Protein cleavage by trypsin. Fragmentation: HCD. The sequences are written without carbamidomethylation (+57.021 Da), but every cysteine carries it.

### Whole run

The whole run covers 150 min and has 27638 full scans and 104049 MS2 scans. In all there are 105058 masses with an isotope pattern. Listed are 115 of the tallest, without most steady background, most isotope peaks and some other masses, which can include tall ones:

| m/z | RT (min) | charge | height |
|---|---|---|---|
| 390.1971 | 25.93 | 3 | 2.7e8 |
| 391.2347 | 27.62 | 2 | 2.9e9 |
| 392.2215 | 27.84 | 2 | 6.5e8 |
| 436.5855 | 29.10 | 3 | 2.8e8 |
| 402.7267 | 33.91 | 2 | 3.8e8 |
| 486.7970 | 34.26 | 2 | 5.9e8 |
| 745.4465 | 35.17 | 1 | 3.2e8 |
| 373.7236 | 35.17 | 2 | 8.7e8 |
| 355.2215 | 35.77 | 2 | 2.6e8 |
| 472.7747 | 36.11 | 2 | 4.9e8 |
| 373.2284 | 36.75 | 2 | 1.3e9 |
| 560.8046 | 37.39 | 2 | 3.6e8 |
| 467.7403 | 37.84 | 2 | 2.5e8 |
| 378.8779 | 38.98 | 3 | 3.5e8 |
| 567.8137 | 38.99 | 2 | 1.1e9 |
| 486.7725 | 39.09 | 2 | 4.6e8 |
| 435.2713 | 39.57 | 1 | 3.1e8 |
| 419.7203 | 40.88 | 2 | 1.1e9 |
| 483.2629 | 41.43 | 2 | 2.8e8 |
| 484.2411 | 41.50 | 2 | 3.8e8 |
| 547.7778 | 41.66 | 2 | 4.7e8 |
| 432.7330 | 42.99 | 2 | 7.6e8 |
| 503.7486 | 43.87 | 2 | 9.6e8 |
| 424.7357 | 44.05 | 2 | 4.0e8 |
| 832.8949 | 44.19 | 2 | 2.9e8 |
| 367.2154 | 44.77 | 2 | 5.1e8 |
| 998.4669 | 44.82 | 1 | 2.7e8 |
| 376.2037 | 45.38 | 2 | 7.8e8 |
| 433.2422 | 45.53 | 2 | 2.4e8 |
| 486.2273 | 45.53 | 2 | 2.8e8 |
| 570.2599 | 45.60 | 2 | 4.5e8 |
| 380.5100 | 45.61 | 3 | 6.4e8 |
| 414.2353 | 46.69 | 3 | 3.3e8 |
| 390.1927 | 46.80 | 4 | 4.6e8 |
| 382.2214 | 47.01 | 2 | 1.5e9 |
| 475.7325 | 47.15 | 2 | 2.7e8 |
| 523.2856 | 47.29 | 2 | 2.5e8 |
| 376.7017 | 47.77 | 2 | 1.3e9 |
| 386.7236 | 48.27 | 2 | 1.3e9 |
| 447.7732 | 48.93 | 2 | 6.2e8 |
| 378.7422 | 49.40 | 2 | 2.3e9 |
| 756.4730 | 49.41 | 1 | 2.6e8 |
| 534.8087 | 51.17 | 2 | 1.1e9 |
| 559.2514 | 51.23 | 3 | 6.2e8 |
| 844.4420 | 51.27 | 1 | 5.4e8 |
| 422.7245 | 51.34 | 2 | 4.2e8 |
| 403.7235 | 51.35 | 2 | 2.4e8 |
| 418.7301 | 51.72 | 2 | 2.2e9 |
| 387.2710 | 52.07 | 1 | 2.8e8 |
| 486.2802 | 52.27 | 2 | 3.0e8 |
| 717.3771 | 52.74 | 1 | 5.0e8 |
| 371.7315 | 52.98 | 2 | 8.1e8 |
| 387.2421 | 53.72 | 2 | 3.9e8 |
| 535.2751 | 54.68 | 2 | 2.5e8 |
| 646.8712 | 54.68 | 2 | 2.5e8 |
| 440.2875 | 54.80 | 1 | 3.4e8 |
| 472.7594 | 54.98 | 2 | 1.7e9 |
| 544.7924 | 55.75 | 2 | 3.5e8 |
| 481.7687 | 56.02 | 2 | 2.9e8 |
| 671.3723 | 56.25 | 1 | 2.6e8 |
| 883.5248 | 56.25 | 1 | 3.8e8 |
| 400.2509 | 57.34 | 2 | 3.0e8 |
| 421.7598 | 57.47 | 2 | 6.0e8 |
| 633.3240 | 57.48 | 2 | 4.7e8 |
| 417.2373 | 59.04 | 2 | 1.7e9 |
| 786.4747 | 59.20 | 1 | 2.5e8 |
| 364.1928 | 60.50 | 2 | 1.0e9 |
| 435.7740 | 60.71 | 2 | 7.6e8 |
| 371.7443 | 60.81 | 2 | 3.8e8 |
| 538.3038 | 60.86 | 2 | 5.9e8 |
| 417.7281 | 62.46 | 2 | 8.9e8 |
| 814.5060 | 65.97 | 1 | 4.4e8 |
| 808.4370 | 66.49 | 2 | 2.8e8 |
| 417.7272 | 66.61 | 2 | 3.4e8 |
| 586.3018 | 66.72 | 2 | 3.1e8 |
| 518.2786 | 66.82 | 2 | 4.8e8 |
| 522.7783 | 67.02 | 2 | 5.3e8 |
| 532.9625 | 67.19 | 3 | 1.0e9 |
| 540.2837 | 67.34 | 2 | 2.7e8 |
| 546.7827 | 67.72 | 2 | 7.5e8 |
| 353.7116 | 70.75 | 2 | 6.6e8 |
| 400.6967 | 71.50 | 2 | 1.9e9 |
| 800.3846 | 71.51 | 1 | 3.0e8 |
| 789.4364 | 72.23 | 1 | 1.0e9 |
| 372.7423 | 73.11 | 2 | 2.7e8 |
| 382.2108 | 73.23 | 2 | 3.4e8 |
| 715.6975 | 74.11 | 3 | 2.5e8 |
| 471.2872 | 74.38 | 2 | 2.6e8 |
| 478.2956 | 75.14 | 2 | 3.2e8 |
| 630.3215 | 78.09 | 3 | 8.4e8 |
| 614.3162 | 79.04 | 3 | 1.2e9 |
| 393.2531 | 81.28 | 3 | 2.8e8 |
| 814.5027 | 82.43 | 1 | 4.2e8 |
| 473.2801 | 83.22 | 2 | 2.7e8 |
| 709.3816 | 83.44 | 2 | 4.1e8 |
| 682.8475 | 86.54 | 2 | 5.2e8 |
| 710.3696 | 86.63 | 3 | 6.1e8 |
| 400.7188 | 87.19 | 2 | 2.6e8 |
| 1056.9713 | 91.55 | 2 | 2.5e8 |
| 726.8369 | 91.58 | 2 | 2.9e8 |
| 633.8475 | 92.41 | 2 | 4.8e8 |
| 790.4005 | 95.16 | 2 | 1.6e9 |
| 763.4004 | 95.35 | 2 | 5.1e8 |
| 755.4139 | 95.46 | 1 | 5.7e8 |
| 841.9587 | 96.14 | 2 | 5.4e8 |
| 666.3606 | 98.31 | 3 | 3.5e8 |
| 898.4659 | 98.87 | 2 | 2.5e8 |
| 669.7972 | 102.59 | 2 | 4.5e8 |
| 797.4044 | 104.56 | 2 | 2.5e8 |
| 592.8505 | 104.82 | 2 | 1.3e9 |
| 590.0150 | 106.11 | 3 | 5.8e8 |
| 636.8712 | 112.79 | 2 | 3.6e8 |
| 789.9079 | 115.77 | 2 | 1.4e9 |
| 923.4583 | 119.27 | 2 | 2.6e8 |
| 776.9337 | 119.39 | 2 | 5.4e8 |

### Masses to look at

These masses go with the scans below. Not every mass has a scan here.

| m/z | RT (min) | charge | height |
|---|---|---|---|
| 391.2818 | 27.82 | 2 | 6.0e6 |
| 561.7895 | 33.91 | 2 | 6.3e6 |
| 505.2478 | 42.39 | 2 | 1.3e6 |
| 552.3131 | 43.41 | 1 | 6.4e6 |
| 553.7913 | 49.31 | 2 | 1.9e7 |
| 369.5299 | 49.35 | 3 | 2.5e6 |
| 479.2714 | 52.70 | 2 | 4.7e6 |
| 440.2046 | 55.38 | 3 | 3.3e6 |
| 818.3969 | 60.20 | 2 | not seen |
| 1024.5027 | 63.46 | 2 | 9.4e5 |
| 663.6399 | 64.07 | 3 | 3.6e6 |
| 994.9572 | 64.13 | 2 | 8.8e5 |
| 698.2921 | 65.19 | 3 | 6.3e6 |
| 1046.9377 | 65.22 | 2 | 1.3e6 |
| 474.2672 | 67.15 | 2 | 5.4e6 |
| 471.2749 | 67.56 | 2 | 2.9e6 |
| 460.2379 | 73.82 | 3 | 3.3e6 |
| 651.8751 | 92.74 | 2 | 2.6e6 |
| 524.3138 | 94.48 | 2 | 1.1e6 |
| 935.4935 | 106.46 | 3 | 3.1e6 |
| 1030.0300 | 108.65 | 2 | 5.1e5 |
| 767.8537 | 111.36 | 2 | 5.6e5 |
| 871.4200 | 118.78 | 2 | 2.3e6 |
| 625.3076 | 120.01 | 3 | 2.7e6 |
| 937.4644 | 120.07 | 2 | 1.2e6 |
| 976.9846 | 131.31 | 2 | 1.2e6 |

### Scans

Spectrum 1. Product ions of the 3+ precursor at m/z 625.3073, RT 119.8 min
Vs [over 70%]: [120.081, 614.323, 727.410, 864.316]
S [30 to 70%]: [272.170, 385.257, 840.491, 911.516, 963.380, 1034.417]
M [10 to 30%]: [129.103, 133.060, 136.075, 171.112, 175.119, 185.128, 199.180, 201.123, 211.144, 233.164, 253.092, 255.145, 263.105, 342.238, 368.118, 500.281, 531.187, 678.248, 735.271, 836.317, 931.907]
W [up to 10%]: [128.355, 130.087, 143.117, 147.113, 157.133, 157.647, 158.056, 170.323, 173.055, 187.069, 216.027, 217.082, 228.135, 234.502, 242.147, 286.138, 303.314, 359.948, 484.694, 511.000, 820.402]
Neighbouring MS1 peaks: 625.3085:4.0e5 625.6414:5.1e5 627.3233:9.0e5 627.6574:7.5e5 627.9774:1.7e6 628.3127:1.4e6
Candidates:
#1 DHDYFGEVALLNDLPR (confidence 99%)
Peak identities:
175.119 y_1
272.170 y_2
385.257 y_3
500.281 y_4
614.323 y_5
727.410 y_6
840.491 y_7
253.092 b_2
368.118 b_3
531.187 b_4
678.248 b_5
735.271 b_6
864.316 b_7
963.380 b_8
1034.417 b_9
255.145 y_2-NH3
836.317 a_7
143.117 int. VA-CO
157.133 int. AL-CO
171.112 int. VA
185.128 int. AL
187.069 int. GE
211.144 int. LP
228.135 int. LN
286.138 int. GEV
120.081 imm(F)
136.075 imm(Y)

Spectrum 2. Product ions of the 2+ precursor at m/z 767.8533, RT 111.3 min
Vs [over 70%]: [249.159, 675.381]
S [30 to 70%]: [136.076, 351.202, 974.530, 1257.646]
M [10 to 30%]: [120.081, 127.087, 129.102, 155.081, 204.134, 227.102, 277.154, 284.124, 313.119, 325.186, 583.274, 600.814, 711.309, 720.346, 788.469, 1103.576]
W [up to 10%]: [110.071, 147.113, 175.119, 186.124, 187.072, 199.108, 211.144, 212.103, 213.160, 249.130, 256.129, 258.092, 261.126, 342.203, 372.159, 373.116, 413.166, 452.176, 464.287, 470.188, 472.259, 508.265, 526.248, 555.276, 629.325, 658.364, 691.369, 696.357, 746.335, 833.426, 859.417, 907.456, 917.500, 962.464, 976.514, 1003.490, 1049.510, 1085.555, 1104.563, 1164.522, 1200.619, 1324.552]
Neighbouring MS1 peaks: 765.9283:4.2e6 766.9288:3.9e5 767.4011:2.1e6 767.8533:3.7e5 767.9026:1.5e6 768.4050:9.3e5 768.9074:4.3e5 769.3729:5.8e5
Candidates:
#1 IPCDSELPDWFR (confidence 90%)
Peak identities:
175.119 y_1
508.265 y_3
720.346 y_5
833.426 y_6
962.464 y_7
1049.510 y_8
1164.522 y_9
1324.552 y_10
711.309 y_11^2
211.144 b_2
120.081 imm(F)
Apparently also in the isolation window: YIGPEGEIPNIFGK (2+, m/z 767.40): y_1 147.113, y_2 204.134, b_2 277.154, y_3 351.202, y_4 464.287, y_6 675.381, b_7 746.335, y_7 788.469, b_8 859.417, y_8 917.500, y_9 974.530, y_10 1103.576, y_11 1200.619, y_12 1257.646

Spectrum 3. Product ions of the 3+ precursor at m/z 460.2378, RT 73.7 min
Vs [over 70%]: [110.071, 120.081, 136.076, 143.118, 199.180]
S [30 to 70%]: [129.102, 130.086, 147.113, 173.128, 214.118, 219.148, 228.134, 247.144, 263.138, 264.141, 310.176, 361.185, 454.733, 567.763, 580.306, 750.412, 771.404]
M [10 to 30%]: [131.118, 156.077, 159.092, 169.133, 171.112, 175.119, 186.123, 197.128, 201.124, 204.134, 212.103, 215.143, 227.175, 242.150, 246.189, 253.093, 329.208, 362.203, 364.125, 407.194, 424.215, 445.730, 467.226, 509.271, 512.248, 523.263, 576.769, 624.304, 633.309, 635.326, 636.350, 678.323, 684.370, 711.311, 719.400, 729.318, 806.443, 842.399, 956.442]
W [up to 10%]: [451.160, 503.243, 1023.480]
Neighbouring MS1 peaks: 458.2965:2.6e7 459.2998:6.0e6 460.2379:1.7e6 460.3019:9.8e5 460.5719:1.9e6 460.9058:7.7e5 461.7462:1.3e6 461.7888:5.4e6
Candidates:
#1 LLEDHSFINYK (confidence 99%)
Peak identities:
147.113 y_1
310.176 y_2
424.215 y_3
684.370 y_5
771.404 y_6
454.733 y_7^2
1023.480 y_8
512.248 y_8^2
576.769 y_9^2
633.309 y_10^2
227.175 b_2
842.399 b_7
129.102 y_1-H2O
130.086 y_1-NH3
407.194 y_3-NH3
445.730 y_7-H2O^2
503.243 y_8-H2O^2
567.763 y_9-H2O^2
624.304 y_10-H2O^2
199.180 a_2
228.134 int. IN
253.093 int. DH
110.071 imm(H)
120.081 imm(F)
136.076 imm(Y)

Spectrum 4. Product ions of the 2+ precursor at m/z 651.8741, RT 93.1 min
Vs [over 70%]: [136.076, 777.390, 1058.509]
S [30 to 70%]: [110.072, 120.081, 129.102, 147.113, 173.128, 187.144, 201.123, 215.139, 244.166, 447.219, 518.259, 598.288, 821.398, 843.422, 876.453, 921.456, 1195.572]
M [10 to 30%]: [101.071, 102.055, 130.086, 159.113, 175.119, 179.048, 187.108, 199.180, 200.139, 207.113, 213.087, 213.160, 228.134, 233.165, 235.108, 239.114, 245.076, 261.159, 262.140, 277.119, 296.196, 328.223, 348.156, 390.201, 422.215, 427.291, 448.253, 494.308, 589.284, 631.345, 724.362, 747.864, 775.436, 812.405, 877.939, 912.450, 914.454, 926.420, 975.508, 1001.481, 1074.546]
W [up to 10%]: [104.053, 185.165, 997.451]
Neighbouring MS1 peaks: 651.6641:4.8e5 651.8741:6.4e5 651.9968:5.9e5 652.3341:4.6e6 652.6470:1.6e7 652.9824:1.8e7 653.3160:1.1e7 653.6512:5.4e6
Candidates:
#1 TLIVVPFNQGSK (confidence 85%)
#2 another sequence or form (confidence 15%)
Peak identities:
147.113 y_1
777.390 y_7
876.453 y_8
215.139 b_2
328.223 b_3
427.291 b_4
129.102 y_1-H2O
130.086 y_1-NH3
187.144 a_2
296.196 int. VVP
101.071 imm(Q)
120.081 imm(F)

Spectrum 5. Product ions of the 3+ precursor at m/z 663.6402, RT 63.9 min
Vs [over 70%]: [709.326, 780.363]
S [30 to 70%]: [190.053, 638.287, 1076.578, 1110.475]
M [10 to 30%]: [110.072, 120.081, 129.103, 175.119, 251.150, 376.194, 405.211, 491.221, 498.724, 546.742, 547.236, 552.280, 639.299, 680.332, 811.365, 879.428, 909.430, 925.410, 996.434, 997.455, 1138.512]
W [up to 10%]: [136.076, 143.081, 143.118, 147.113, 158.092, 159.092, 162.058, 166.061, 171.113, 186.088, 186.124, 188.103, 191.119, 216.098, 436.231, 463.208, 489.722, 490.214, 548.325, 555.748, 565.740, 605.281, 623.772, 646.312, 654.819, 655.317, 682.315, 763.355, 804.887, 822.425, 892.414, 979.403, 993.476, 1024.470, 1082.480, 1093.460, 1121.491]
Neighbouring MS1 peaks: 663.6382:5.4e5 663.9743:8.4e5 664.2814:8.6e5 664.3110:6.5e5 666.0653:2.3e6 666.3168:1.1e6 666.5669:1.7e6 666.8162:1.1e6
Candidates:
#1 NTDTHLENANVAAFDNSR (confidence 99%)
Peak identities:
175.119 y_1
376.194 y_3
491.221 y_4
638.287 y_5
709.326 y_6
780.363 y_7
879.428 y_8
993.476 y_9
216.098 b_2
682.315 b_6
811.365 b_7
925.410 b_8
463.208 b_8^2
996.434 b_9
498.724 b_9^2
1110.475 b_10
555.748 b_10^2
605.281 b_11^2
158.092 y_1-NH3
979.403 b_9-NH3
489.722 b_9-H2O^2
490.214 b_9-NH3^2
1093.460 b_10-NH3
546.742 b_10-H2O^2
547.236 b_10-NH3^2
188.103 a_2
1082.480 a_10
143.081 int. AA
143.118 int. VA-CO
171.113 int. VA
186.088 int. NA
251.150 int. HL
110.072 imm(H)
120.081 imm(F)

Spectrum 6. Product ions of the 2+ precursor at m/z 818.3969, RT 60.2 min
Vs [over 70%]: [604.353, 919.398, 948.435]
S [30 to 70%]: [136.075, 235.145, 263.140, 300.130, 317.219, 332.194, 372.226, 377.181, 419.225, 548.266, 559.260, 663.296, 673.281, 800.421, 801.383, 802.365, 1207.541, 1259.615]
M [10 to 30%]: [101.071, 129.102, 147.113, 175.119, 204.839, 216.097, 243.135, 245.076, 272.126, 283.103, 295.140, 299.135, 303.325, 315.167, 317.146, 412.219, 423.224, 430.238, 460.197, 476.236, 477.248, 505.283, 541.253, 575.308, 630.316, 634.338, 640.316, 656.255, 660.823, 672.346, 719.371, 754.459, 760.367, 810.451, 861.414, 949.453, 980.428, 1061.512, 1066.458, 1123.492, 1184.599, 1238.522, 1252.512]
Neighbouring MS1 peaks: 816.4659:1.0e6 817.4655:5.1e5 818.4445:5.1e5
Candidates:
#1 YVNPTLSTASNESPR (confidence 90%)
Peak identities:
175.119 y_1
760.367 y_7
861.414 y_8
948.435 y_9
1061.512 y_10
1259.615 y_12
630.316 y_12^2
263.140 b_2
377.181 b_3
235.145 a_2
412.219 int. VNPT
136.075 imm(Y)

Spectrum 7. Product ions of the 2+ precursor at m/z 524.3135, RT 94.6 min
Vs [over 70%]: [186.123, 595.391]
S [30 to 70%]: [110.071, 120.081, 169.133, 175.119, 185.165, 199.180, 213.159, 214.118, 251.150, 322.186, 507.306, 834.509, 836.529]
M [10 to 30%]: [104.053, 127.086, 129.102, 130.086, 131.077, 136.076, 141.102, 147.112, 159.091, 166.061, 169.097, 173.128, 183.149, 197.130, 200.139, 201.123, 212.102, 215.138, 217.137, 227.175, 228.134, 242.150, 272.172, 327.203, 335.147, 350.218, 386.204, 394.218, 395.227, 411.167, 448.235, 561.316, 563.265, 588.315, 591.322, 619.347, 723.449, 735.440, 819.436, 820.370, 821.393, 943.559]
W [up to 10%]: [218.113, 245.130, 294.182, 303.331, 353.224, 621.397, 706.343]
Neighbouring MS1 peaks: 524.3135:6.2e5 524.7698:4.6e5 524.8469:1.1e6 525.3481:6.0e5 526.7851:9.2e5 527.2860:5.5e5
Candidates:
#1 NVVNLITFK (confidence 99%)
Peak identities:
147.112 y_1
294.182 y_2
395.227 y_3
621.397 y_5
735.440 y_6
834.509 y_7
214.118 b_2
129.102 y_1-H2O
130.086 y_1-NH3
186.123 a_2
327.203 int. VNL
120.081 imm(F)

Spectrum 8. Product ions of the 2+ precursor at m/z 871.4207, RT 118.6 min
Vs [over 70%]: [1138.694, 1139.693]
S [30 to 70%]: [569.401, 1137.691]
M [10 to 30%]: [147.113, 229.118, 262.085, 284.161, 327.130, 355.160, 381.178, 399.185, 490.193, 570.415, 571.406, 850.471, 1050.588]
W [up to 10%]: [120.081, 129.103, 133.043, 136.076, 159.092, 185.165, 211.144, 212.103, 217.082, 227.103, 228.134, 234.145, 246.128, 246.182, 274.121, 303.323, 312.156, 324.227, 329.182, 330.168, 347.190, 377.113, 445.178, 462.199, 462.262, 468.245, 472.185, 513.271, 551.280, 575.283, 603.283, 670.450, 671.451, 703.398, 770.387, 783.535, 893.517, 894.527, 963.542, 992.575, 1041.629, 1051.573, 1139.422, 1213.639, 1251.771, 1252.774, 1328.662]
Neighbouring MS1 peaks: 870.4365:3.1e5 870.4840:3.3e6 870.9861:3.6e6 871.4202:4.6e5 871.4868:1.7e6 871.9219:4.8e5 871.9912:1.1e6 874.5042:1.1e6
Candidates:
#1 SDPNDYSIFLQDLSK (confidence 90%)
Peak identities:
147.113 y_1
234.145 y_2
462.262 y_4
703.398 y_6
850.471 y_7
963.542 y_8
1050.588 y_9
1213.639 y_10
1328.662 y_11
770.387 y_13^2
129.103 y_1-H2O
120.081 imm(F)
136.076 imm(Y)

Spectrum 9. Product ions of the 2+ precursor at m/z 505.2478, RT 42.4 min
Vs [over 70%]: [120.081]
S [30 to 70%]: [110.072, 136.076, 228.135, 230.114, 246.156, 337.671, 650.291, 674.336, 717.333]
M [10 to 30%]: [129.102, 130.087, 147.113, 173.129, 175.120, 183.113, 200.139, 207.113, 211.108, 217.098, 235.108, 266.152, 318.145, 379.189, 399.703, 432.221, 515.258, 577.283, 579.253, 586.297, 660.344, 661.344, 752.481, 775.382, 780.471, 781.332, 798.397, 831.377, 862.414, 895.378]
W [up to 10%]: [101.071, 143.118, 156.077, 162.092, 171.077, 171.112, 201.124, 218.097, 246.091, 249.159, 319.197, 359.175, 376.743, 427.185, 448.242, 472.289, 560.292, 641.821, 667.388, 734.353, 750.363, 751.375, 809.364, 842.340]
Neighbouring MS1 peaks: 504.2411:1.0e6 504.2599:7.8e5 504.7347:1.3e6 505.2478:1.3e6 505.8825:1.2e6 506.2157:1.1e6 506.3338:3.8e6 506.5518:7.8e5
Candidates:
#1 FSTPEEATK (confidence 99%)
Peak identities:
147.113 y_1
319.197 y_3
448.242 y_4
577.283 y_5
674.336 y_6
337.671 y_6^2
775.382 y_7
862.414 y_8
235.108 b_2
129.102 y_1-H2O
130.087 y_1-NH3
379.189 y_7-H2O^2
217.098 b_2-H2O
318.145 b_3-H2O
207.113 a_2
427.185 int. PEEA
120.081 imm(F)

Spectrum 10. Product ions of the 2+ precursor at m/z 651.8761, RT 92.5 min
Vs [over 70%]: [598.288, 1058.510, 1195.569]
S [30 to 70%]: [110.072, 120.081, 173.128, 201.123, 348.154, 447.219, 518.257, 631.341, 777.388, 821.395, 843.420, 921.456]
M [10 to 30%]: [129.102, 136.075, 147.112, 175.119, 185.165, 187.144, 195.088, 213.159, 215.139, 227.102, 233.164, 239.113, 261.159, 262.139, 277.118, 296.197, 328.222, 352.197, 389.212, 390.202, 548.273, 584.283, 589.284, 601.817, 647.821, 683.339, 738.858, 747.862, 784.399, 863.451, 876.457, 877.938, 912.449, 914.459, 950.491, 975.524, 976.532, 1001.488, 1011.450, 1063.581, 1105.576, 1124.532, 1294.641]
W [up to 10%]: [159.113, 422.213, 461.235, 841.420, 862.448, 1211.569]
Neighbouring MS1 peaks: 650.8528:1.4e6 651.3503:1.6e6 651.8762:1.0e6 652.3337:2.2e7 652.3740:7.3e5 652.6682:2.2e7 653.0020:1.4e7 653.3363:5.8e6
The same precursor as scan 4. Shared peaks include that scan's b_2, b_3, y_1, y_7 and y_8.
Candidates:
#1 TLIVVPFNQGSK (confidence 75%)
#2 another sequence or form (confidence 25%)
Peak identities:
147.112 y_1
777.388 y_7
876.457 y_8
975.524 y_9
215.139 b_2
328.222 b_3
129.102 y_1-H2O
187.144 a_2
120.081 imm(F)
976.532 y_9 iso1

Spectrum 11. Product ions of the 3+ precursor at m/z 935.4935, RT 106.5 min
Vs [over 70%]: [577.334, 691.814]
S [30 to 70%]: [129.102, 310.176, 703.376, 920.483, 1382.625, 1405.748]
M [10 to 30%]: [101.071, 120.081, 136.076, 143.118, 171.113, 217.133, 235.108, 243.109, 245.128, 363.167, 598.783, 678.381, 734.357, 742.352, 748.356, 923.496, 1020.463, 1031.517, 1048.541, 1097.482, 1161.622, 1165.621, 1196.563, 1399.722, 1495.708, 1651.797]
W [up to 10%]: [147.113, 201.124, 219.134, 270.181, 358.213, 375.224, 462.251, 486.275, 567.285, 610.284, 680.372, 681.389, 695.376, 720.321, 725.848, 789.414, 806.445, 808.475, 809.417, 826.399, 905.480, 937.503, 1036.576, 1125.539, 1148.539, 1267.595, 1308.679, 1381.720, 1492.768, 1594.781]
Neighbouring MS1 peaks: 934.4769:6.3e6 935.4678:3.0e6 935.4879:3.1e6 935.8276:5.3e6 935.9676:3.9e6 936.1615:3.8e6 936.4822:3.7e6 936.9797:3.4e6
Candidates:
#1 EVKPQVNQIEFSPFLQNQTPGIYK (confidence 99%)
Peak identities:
147.113 y_1
310.176 y_2
577.334 y_5
678.381 y_6
806.445 y_7
920.483 y_8
1048.541 y_9
1161.622 y_10
1405.748 y_12
703.376 y_12^2
1492.768 y_13
681.389 b_6
923.496 b_8
462.251 b_8^2
1036.576 b_9
1165.621 b_10
1399.722 b_12
129.102 y_1-H2O
789.414 y_7-NH3
1031.517 y_9-NH3
905.480 b_8-H2O
1381.720 b_12-H2O
201.124 a_2
143.118 int. GI-CO
171.113 int. GI
217.133 int. PF-CO
235.108 int. FS
243.109 int. NQ
245.128 int. PF
358.213 int. PFL
567.285 int. PQVNQ
680.372 int. PQVNQI
101.071 imm(Q)
120.081 imm(F)
136.076 imm(Y)

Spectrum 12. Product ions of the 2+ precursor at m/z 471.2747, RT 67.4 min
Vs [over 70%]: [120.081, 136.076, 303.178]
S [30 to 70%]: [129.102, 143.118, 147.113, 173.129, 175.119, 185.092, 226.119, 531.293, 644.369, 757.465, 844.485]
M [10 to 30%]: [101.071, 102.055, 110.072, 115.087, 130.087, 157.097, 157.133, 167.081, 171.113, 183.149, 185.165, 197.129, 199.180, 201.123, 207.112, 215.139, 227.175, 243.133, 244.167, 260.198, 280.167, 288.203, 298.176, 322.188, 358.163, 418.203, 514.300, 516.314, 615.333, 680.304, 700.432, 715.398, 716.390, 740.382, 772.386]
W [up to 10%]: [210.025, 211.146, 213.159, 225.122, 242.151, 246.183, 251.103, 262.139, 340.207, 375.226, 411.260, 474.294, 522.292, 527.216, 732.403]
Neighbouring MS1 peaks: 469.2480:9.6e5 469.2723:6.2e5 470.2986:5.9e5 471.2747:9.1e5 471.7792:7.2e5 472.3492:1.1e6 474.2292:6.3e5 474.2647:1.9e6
Candidates:
#1 PSLLLDQR (confidence 99%)
Peak identities:
175.119 y_1
303.178 y_2
418.203 y_3
531.293 y_4
644.369 y_5
757.465 y_6
844.485 y_7
185.092 b_2
298.176 b_3
411.260 b_4
167.081 b_2-H2O
280.167 b_3-H2O
157.097 a_2
101.071 imm(Q)

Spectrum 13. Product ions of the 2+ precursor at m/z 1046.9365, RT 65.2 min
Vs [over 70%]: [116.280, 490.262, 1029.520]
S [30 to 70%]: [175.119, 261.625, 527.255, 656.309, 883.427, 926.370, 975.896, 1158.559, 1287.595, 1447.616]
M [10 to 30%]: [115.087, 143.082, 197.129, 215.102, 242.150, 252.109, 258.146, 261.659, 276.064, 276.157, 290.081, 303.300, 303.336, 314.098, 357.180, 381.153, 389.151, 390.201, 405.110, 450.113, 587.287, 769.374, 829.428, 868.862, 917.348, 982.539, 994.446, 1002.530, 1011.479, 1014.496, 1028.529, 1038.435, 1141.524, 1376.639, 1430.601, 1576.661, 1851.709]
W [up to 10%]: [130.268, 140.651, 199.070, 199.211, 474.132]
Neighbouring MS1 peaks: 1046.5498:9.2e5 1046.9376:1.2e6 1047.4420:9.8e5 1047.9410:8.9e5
Candidates:
#1 AAVDCECEFQNLEHNEK (confidence 99%)
Peak identities:
276.157 y_2
390.201 y_3
527.255 y_4
656.309 y_5
769.374 y_6
883.427 y_7
1011.479 y_8
1158.559 y_9
1287.595 y_10
1447.616 y_11
1576.661 y_12
868.862 y_13^2
1851.709 y_14
926.370 y_14^2
975.896 y_15^2
143.082 b_2
242.150 b_3
357.180 b_4
258.146 y_2-H2O
994.446 y_8-NH3
1141.524 y_9-NH3
1430.601 y_11-NH3
917.348 y_14-H2O^2
115.087 a_2
1038.435 precursor-NH3^2
215.102 int. VD
252.109 int. HN
276.064 int. DC
290.081 int. CE
381.153 int. EHN
405.110 int. DCE
450.113 int. CEC

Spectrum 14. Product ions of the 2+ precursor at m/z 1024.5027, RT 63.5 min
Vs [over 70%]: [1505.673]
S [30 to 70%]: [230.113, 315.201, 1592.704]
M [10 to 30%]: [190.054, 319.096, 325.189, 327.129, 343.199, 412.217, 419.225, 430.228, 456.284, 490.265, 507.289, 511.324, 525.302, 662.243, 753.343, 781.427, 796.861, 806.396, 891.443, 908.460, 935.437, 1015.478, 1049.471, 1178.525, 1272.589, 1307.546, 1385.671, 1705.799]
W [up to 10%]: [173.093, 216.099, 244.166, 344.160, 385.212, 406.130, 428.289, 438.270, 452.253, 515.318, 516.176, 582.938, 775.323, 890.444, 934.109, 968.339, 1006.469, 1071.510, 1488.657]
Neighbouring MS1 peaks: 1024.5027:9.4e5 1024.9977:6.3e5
Candidates:
#1 TAGLLSPTEENETTNAGQSK (confidence 90%)
Peak identities:
419.225 y_4
490.265 y_5
806.396 y_8
935.437 y_9
1049.471 y_10
1178.525 y_11
1307.546 y_12
1505.673 y_14
753.343 y_14^2
1592.704 y_15
796.861 y_15^2
1705.799 y_16
173.093 b_2
230.113 b_3
343.199 b_4
456.284 b_5
1488.657 y_14-NH3
325.189 b_4-H2O
438.270 b_5-H2O
525.302 b_6-H2O
315.201 a_4
428.289 a_5
1015.478 precursor-H2O^2
216.099 int. TN
344.160 int. TNAG

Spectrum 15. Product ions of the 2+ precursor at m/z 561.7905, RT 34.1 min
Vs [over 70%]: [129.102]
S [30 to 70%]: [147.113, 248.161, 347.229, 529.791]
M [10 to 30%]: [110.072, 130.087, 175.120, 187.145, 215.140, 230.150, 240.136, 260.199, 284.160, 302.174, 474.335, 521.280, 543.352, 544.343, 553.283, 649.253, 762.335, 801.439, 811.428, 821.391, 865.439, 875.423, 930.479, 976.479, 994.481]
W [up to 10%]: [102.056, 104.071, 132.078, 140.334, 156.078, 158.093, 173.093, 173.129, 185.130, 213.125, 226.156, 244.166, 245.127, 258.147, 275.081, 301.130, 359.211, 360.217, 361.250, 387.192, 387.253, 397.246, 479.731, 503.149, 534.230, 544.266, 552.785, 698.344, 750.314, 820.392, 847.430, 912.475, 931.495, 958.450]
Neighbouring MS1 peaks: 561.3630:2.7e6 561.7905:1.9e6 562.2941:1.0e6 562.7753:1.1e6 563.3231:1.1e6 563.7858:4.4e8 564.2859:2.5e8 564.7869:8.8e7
Candidates:
#1 KEEM[Oxidation]DLITK (confidence 99%)
Peak identities:
147.113 y_1
248.161 y_2
361.250 y_3
474.335 y_4
865.439 y_7
994.481 y_8
258.147 b_2
387.192 b_3
534.230 b_4
649.253 b_5
762.335 b_6
875.423 b_7
976.479 b_8
129.102 y_1-H2O
130.087 y_1-NH3
801.439 y_7-CH4SO
847.430 y_7-H2O
930.479 y_8-CH4SO
240.136 b_2-H2O
698.344 b_6-CH4SO
811.428 b_7-CH4SO
912.475 b_8-CH4SO
958.450 b_8-H2O
479.731 b_8-H2O^2
230.150 a_2
529.791 precursor-CH4SO^2
552.785 precursor-H2O^2
553.283 precursor-NH3^2
102.056 imm(E)

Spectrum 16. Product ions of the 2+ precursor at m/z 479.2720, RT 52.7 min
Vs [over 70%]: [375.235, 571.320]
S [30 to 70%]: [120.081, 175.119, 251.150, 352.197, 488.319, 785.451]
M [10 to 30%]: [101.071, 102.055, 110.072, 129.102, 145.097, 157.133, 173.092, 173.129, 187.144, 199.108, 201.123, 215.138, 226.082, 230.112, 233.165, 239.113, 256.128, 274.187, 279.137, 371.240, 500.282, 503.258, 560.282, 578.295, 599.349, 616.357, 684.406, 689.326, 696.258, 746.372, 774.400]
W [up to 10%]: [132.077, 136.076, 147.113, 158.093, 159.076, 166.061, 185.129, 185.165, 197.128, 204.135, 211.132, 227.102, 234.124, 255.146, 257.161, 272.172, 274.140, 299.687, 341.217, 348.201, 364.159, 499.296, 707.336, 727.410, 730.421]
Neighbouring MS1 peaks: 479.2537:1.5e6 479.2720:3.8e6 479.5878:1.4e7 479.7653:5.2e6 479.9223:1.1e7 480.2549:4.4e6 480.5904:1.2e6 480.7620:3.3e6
Candidates:
#1 TATIAEVPR (confidence 99%)
Peak identities:
175.119 y_1
272.172 y_2
371.240 y_3
500.282 y_4
571.320 y_5
684.406 y_6
785.451 y_7
173.092 b_2
274.140 b_3
158.093 y_1-NH3
255.146 y_2-NH3
256.128 b_3-H2O
145.097 a_2
102.055 imm(E)

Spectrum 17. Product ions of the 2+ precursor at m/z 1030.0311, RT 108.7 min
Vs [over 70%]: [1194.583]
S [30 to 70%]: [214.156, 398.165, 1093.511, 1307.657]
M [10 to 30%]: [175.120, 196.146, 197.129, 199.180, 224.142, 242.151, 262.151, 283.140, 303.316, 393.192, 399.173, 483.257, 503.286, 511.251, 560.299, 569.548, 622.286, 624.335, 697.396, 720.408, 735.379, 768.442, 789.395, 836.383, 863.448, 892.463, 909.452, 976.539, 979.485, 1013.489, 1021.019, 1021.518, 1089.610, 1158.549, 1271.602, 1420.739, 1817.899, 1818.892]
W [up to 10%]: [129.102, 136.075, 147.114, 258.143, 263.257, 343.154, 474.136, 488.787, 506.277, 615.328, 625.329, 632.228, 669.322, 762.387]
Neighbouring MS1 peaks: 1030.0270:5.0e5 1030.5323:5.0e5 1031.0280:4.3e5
Candidates:
#1 QLPANDLITNSGDLTIMSR (confidence 99%)
Peak identities:
175.120 y_1
262.151 y_2
393.192 y_3
506.277 y_4
720.408 y_6
892.463 y_8
979.485 y_9
1093.511 y_10
1194.583 y_11
1307.657 y_12
1420.739 y_13
1817.899 y_17
909.452 y_17^2
242.151 b_2
224.142 b_2-H2O
622.286 b_6-NH3
735.379 b_7-NH3
214.156 a_2
1021.019 precursor-H2O^2
1021.518 precursor-NH3^2
283.140 int. PAN
398.165 int. PAND
511.251 int. PANDL
624.335 int. PANDLI
1818.892 y_17 iso1

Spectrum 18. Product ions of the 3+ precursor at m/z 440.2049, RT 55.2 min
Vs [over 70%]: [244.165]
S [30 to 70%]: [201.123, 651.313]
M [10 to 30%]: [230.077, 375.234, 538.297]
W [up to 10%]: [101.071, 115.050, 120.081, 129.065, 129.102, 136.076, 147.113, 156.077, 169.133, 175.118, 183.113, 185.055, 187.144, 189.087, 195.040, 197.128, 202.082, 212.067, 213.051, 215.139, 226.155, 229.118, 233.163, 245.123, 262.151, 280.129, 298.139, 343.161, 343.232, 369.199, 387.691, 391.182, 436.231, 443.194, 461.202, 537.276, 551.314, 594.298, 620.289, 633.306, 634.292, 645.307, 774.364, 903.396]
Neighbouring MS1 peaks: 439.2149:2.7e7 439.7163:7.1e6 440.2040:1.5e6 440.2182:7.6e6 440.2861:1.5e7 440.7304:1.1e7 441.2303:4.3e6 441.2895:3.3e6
Candidates:
#1 SNTLEEFEHGR (confidence 75%)
#2 another sequence or form (confidence 25%)
Peak identities:
175.118 y_1
369.199 y_3
645.307 y_5
903.396 y_7
202.082 b_2
443.194 y_7-H2O^2
185.055 b_2-NH3
120.081 imm(F)

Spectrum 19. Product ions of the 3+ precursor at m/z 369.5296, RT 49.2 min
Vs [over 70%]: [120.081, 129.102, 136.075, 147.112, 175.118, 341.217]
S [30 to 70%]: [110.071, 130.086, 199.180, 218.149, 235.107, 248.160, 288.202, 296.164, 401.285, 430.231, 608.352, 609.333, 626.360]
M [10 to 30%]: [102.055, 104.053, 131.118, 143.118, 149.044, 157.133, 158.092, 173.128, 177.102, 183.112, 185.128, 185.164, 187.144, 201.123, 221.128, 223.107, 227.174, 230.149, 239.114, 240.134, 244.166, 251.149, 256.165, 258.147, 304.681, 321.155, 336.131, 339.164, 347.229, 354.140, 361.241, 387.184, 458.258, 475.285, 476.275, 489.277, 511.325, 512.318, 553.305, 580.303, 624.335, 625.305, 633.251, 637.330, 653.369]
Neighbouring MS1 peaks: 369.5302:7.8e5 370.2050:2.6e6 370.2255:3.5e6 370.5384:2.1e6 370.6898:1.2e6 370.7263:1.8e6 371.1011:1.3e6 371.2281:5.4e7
Relative to scan 15, this peptide measures about 16.00 Da lighter. The peaks in common include scan 15's b_2, b_3, y_1, y_2 and y_3. Shifted by that mass: scan 15's b_5 to 633.251.
Candidates:
#1 KEEMDLITK (confidence 99%)
Peak identities:
147.112 y_1
248.160 y_2
361.241 y_3
258.147 b_2
387.184 b_3
633.251 b_5
129.102 y_1-H2O
130.086 y_1-NH3
240.134 b_2-H2O
230.149 a_2
102.055 imm(E)
104.053 imm(M)

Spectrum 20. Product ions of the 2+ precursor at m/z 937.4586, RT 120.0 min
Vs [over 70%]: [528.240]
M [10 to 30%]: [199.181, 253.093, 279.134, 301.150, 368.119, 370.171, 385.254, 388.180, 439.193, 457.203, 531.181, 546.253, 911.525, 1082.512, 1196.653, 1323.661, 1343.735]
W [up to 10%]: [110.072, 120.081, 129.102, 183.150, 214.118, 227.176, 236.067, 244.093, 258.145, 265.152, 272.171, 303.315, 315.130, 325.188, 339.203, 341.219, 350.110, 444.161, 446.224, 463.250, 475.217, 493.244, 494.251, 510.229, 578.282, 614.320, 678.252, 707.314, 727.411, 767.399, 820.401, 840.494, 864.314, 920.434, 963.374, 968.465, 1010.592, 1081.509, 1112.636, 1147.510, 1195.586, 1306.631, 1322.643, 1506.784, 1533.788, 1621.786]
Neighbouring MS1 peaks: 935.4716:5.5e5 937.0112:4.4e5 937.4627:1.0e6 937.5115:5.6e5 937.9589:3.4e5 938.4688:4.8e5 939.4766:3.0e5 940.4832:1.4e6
Same neutral mass as scan 1, at another charge and at about the same time. Shared peaks include scan 1's b_5, b_7, b_8, y_2, y_3, y_5, y_6 and y_7.
Candidates:
#1 DHDYFGEVALLNDLPR (confidence 99%)
Peak identities:
272.171 y_2
385.254 y_3
614.320 y_5
727.411 y_6
840.494 y_7
911.525 y_8
1010.592 y_9
1196.653 y_11
1343.735 y_12
1506.784 y_13
253.093 b_2
368.119 b_3
531.181 b_4
678.252 b_5
864.314 b_7
963.374 b_8
1147.510 b_10
350.110 b_3-H2O
110.072 imm(H)
120.081 imm(F)
Apparently also in the isolation window: ILNPIQINFLEDTTNK (2+, m/z 937.01): b_2 227.176, b_3 341.219, y_4 463.250, y_6 707.314, y_7 820.401, y_9 1081.509

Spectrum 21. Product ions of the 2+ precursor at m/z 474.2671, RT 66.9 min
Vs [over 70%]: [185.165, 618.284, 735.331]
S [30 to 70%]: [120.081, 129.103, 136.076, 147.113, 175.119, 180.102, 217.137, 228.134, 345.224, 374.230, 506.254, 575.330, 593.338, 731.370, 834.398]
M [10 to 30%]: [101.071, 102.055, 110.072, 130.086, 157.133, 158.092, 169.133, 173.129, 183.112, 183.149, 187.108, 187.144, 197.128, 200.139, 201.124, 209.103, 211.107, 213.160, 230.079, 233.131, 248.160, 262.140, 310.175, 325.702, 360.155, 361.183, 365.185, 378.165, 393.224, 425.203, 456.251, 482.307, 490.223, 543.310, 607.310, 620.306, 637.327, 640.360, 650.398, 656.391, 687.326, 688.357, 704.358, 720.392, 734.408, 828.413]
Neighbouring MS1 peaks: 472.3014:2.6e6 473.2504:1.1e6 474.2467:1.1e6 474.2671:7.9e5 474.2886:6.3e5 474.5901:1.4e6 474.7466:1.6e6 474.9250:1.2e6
Candidates:
#1 LNLLEAM[Oxidation]K (confidence 90%)
Peak identities:
147.113 y_1
365.185 y_3
607.310 y_5
720.392 y_6
228.134 b_2
129.103 y_1-H2O
130.086 y_1-NH3
543.310 y_5-CH4SO
211.107 b_2-NH3
200.139 a_2
102.055 imm(E)

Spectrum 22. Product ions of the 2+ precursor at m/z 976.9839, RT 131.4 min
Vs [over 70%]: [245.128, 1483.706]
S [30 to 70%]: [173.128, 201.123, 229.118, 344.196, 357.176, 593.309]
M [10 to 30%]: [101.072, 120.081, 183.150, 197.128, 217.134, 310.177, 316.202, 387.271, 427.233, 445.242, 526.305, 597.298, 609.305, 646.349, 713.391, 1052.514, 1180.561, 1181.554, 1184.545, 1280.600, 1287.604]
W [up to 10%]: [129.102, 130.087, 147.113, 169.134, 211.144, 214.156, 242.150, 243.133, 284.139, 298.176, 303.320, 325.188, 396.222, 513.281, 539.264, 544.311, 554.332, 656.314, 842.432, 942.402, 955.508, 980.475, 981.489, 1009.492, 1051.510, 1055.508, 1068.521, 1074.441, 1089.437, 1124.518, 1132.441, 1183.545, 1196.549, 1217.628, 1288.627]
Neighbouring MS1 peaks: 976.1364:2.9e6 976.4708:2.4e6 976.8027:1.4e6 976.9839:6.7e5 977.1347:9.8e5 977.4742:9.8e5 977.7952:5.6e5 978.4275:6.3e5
Candidates:
#1 DIQIPVYDTFDGSDLRV (confidence 99%)
Peak identities:
387.271 y_3
646.349 y_6
1009.492 y_9
1124.518 y_10
1483.706 y_13
229.118 b_2
357.176 b_3
201.123 a_2
101.072 imm(Q)
120.081 imm(F)

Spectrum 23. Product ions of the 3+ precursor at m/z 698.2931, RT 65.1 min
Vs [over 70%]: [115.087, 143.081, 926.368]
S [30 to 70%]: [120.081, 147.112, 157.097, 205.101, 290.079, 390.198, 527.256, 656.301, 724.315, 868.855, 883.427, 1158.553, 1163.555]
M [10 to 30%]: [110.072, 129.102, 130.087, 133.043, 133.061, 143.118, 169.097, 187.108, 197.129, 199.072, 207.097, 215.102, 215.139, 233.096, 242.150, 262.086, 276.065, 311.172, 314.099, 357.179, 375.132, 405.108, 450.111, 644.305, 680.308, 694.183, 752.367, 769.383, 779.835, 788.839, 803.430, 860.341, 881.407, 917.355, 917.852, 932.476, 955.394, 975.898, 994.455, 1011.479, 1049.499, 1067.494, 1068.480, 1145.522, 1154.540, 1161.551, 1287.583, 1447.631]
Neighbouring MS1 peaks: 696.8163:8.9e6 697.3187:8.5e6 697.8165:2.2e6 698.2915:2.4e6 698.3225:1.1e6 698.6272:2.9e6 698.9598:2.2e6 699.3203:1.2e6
Same neutral mass as scan 13, in a different charge state and at about the same time. Recurring here: that scan's y_7, y_8, y_9, y_10, y_11, y_13^2, y_14^2 and y_15^2.
Candidates:
#1 AAVDCECEFQNLEHNEK (confidence 99%)
Peak identities:
147.112 y_1
390.198 y_3
527.256 y_4
656.301 y_5
769.383 y_6
883.427 y_7
1011.479 y_8
1158.553 y_9
1287.583 y_10
644.305 y_10^2
1447.631 y_11
724.315 y_11^2
788.839 y_12^2
868.855 y_13^2
926.368 y_14^2
975.898 y_15^2
143.081 b_2
242.150 b_3
357.179 b_4
129.102 y_1-H2O
130.087 y_1-NH3
994.455 y_8-NH3
779.835 y_12-H2O^2
860.341 y_13-NH3^2
917.355 y_14-H2O^2
917.852 y_14-NH3^2
115.087 a_2
187.108 int. VD-CO
215.102 int. VD
262.086 int. CE-CO
276.065 int. DC
290.079 int. CE
375.132 int. VDC
405.108 int. DCE
450.111 int. CEC
110.072 imm(H)
120.081 imm(F)
133.043 imm(C(cam))

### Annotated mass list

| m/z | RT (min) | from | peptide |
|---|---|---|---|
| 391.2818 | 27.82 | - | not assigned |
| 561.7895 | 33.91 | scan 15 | KEEM[Oxidation]DLITK |
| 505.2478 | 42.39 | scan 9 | FSTPEEATK |
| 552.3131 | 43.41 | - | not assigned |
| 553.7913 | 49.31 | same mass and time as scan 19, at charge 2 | KEEMDLITK |
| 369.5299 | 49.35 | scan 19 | KEEMDLITK |
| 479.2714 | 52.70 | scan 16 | TATIAEVPR |
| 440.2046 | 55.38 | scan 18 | SNTLEEFEHGR (uncertain) |
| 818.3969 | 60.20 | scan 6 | YVNPTLSTASNESPR |
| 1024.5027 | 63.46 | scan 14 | TAGLLSPTEENETTNAGQSK |
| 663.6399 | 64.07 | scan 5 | NTDTHLENANVAAFDNSR |
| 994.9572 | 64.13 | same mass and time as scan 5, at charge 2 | NTDTHLENANVAAFDNSR |
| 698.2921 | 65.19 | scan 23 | AAVDCECEFQNLEHNEK |
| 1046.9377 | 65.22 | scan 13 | AAVDCECEFQNLEHNEK |
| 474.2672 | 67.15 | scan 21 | LNLLEAM[Oxidation]K |
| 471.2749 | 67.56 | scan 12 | PSLLLDQR |
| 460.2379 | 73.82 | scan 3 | LLEDHSFINYK |
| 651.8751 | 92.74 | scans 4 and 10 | TLIVVPFNQGSK |
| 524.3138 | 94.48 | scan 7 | NVVNLITFK |
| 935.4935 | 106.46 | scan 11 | EVKPQVNQIEFSPFLQNQTPGIYK |
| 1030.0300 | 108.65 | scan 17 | QLPANDLITNSGDLTIMSR |
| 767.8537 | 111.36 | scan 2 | IPCDSELPDWFR |
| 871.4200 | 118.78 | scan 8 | SDPNDYSIFLQDLSK |
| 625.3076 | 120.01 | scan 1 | DHDYFGEVALLNDLPR |
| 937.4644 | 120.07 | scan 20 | DHDYFGEVALLNDLPR |
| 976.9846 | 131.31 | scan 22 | DIQIPVYDTFDGSDLRV |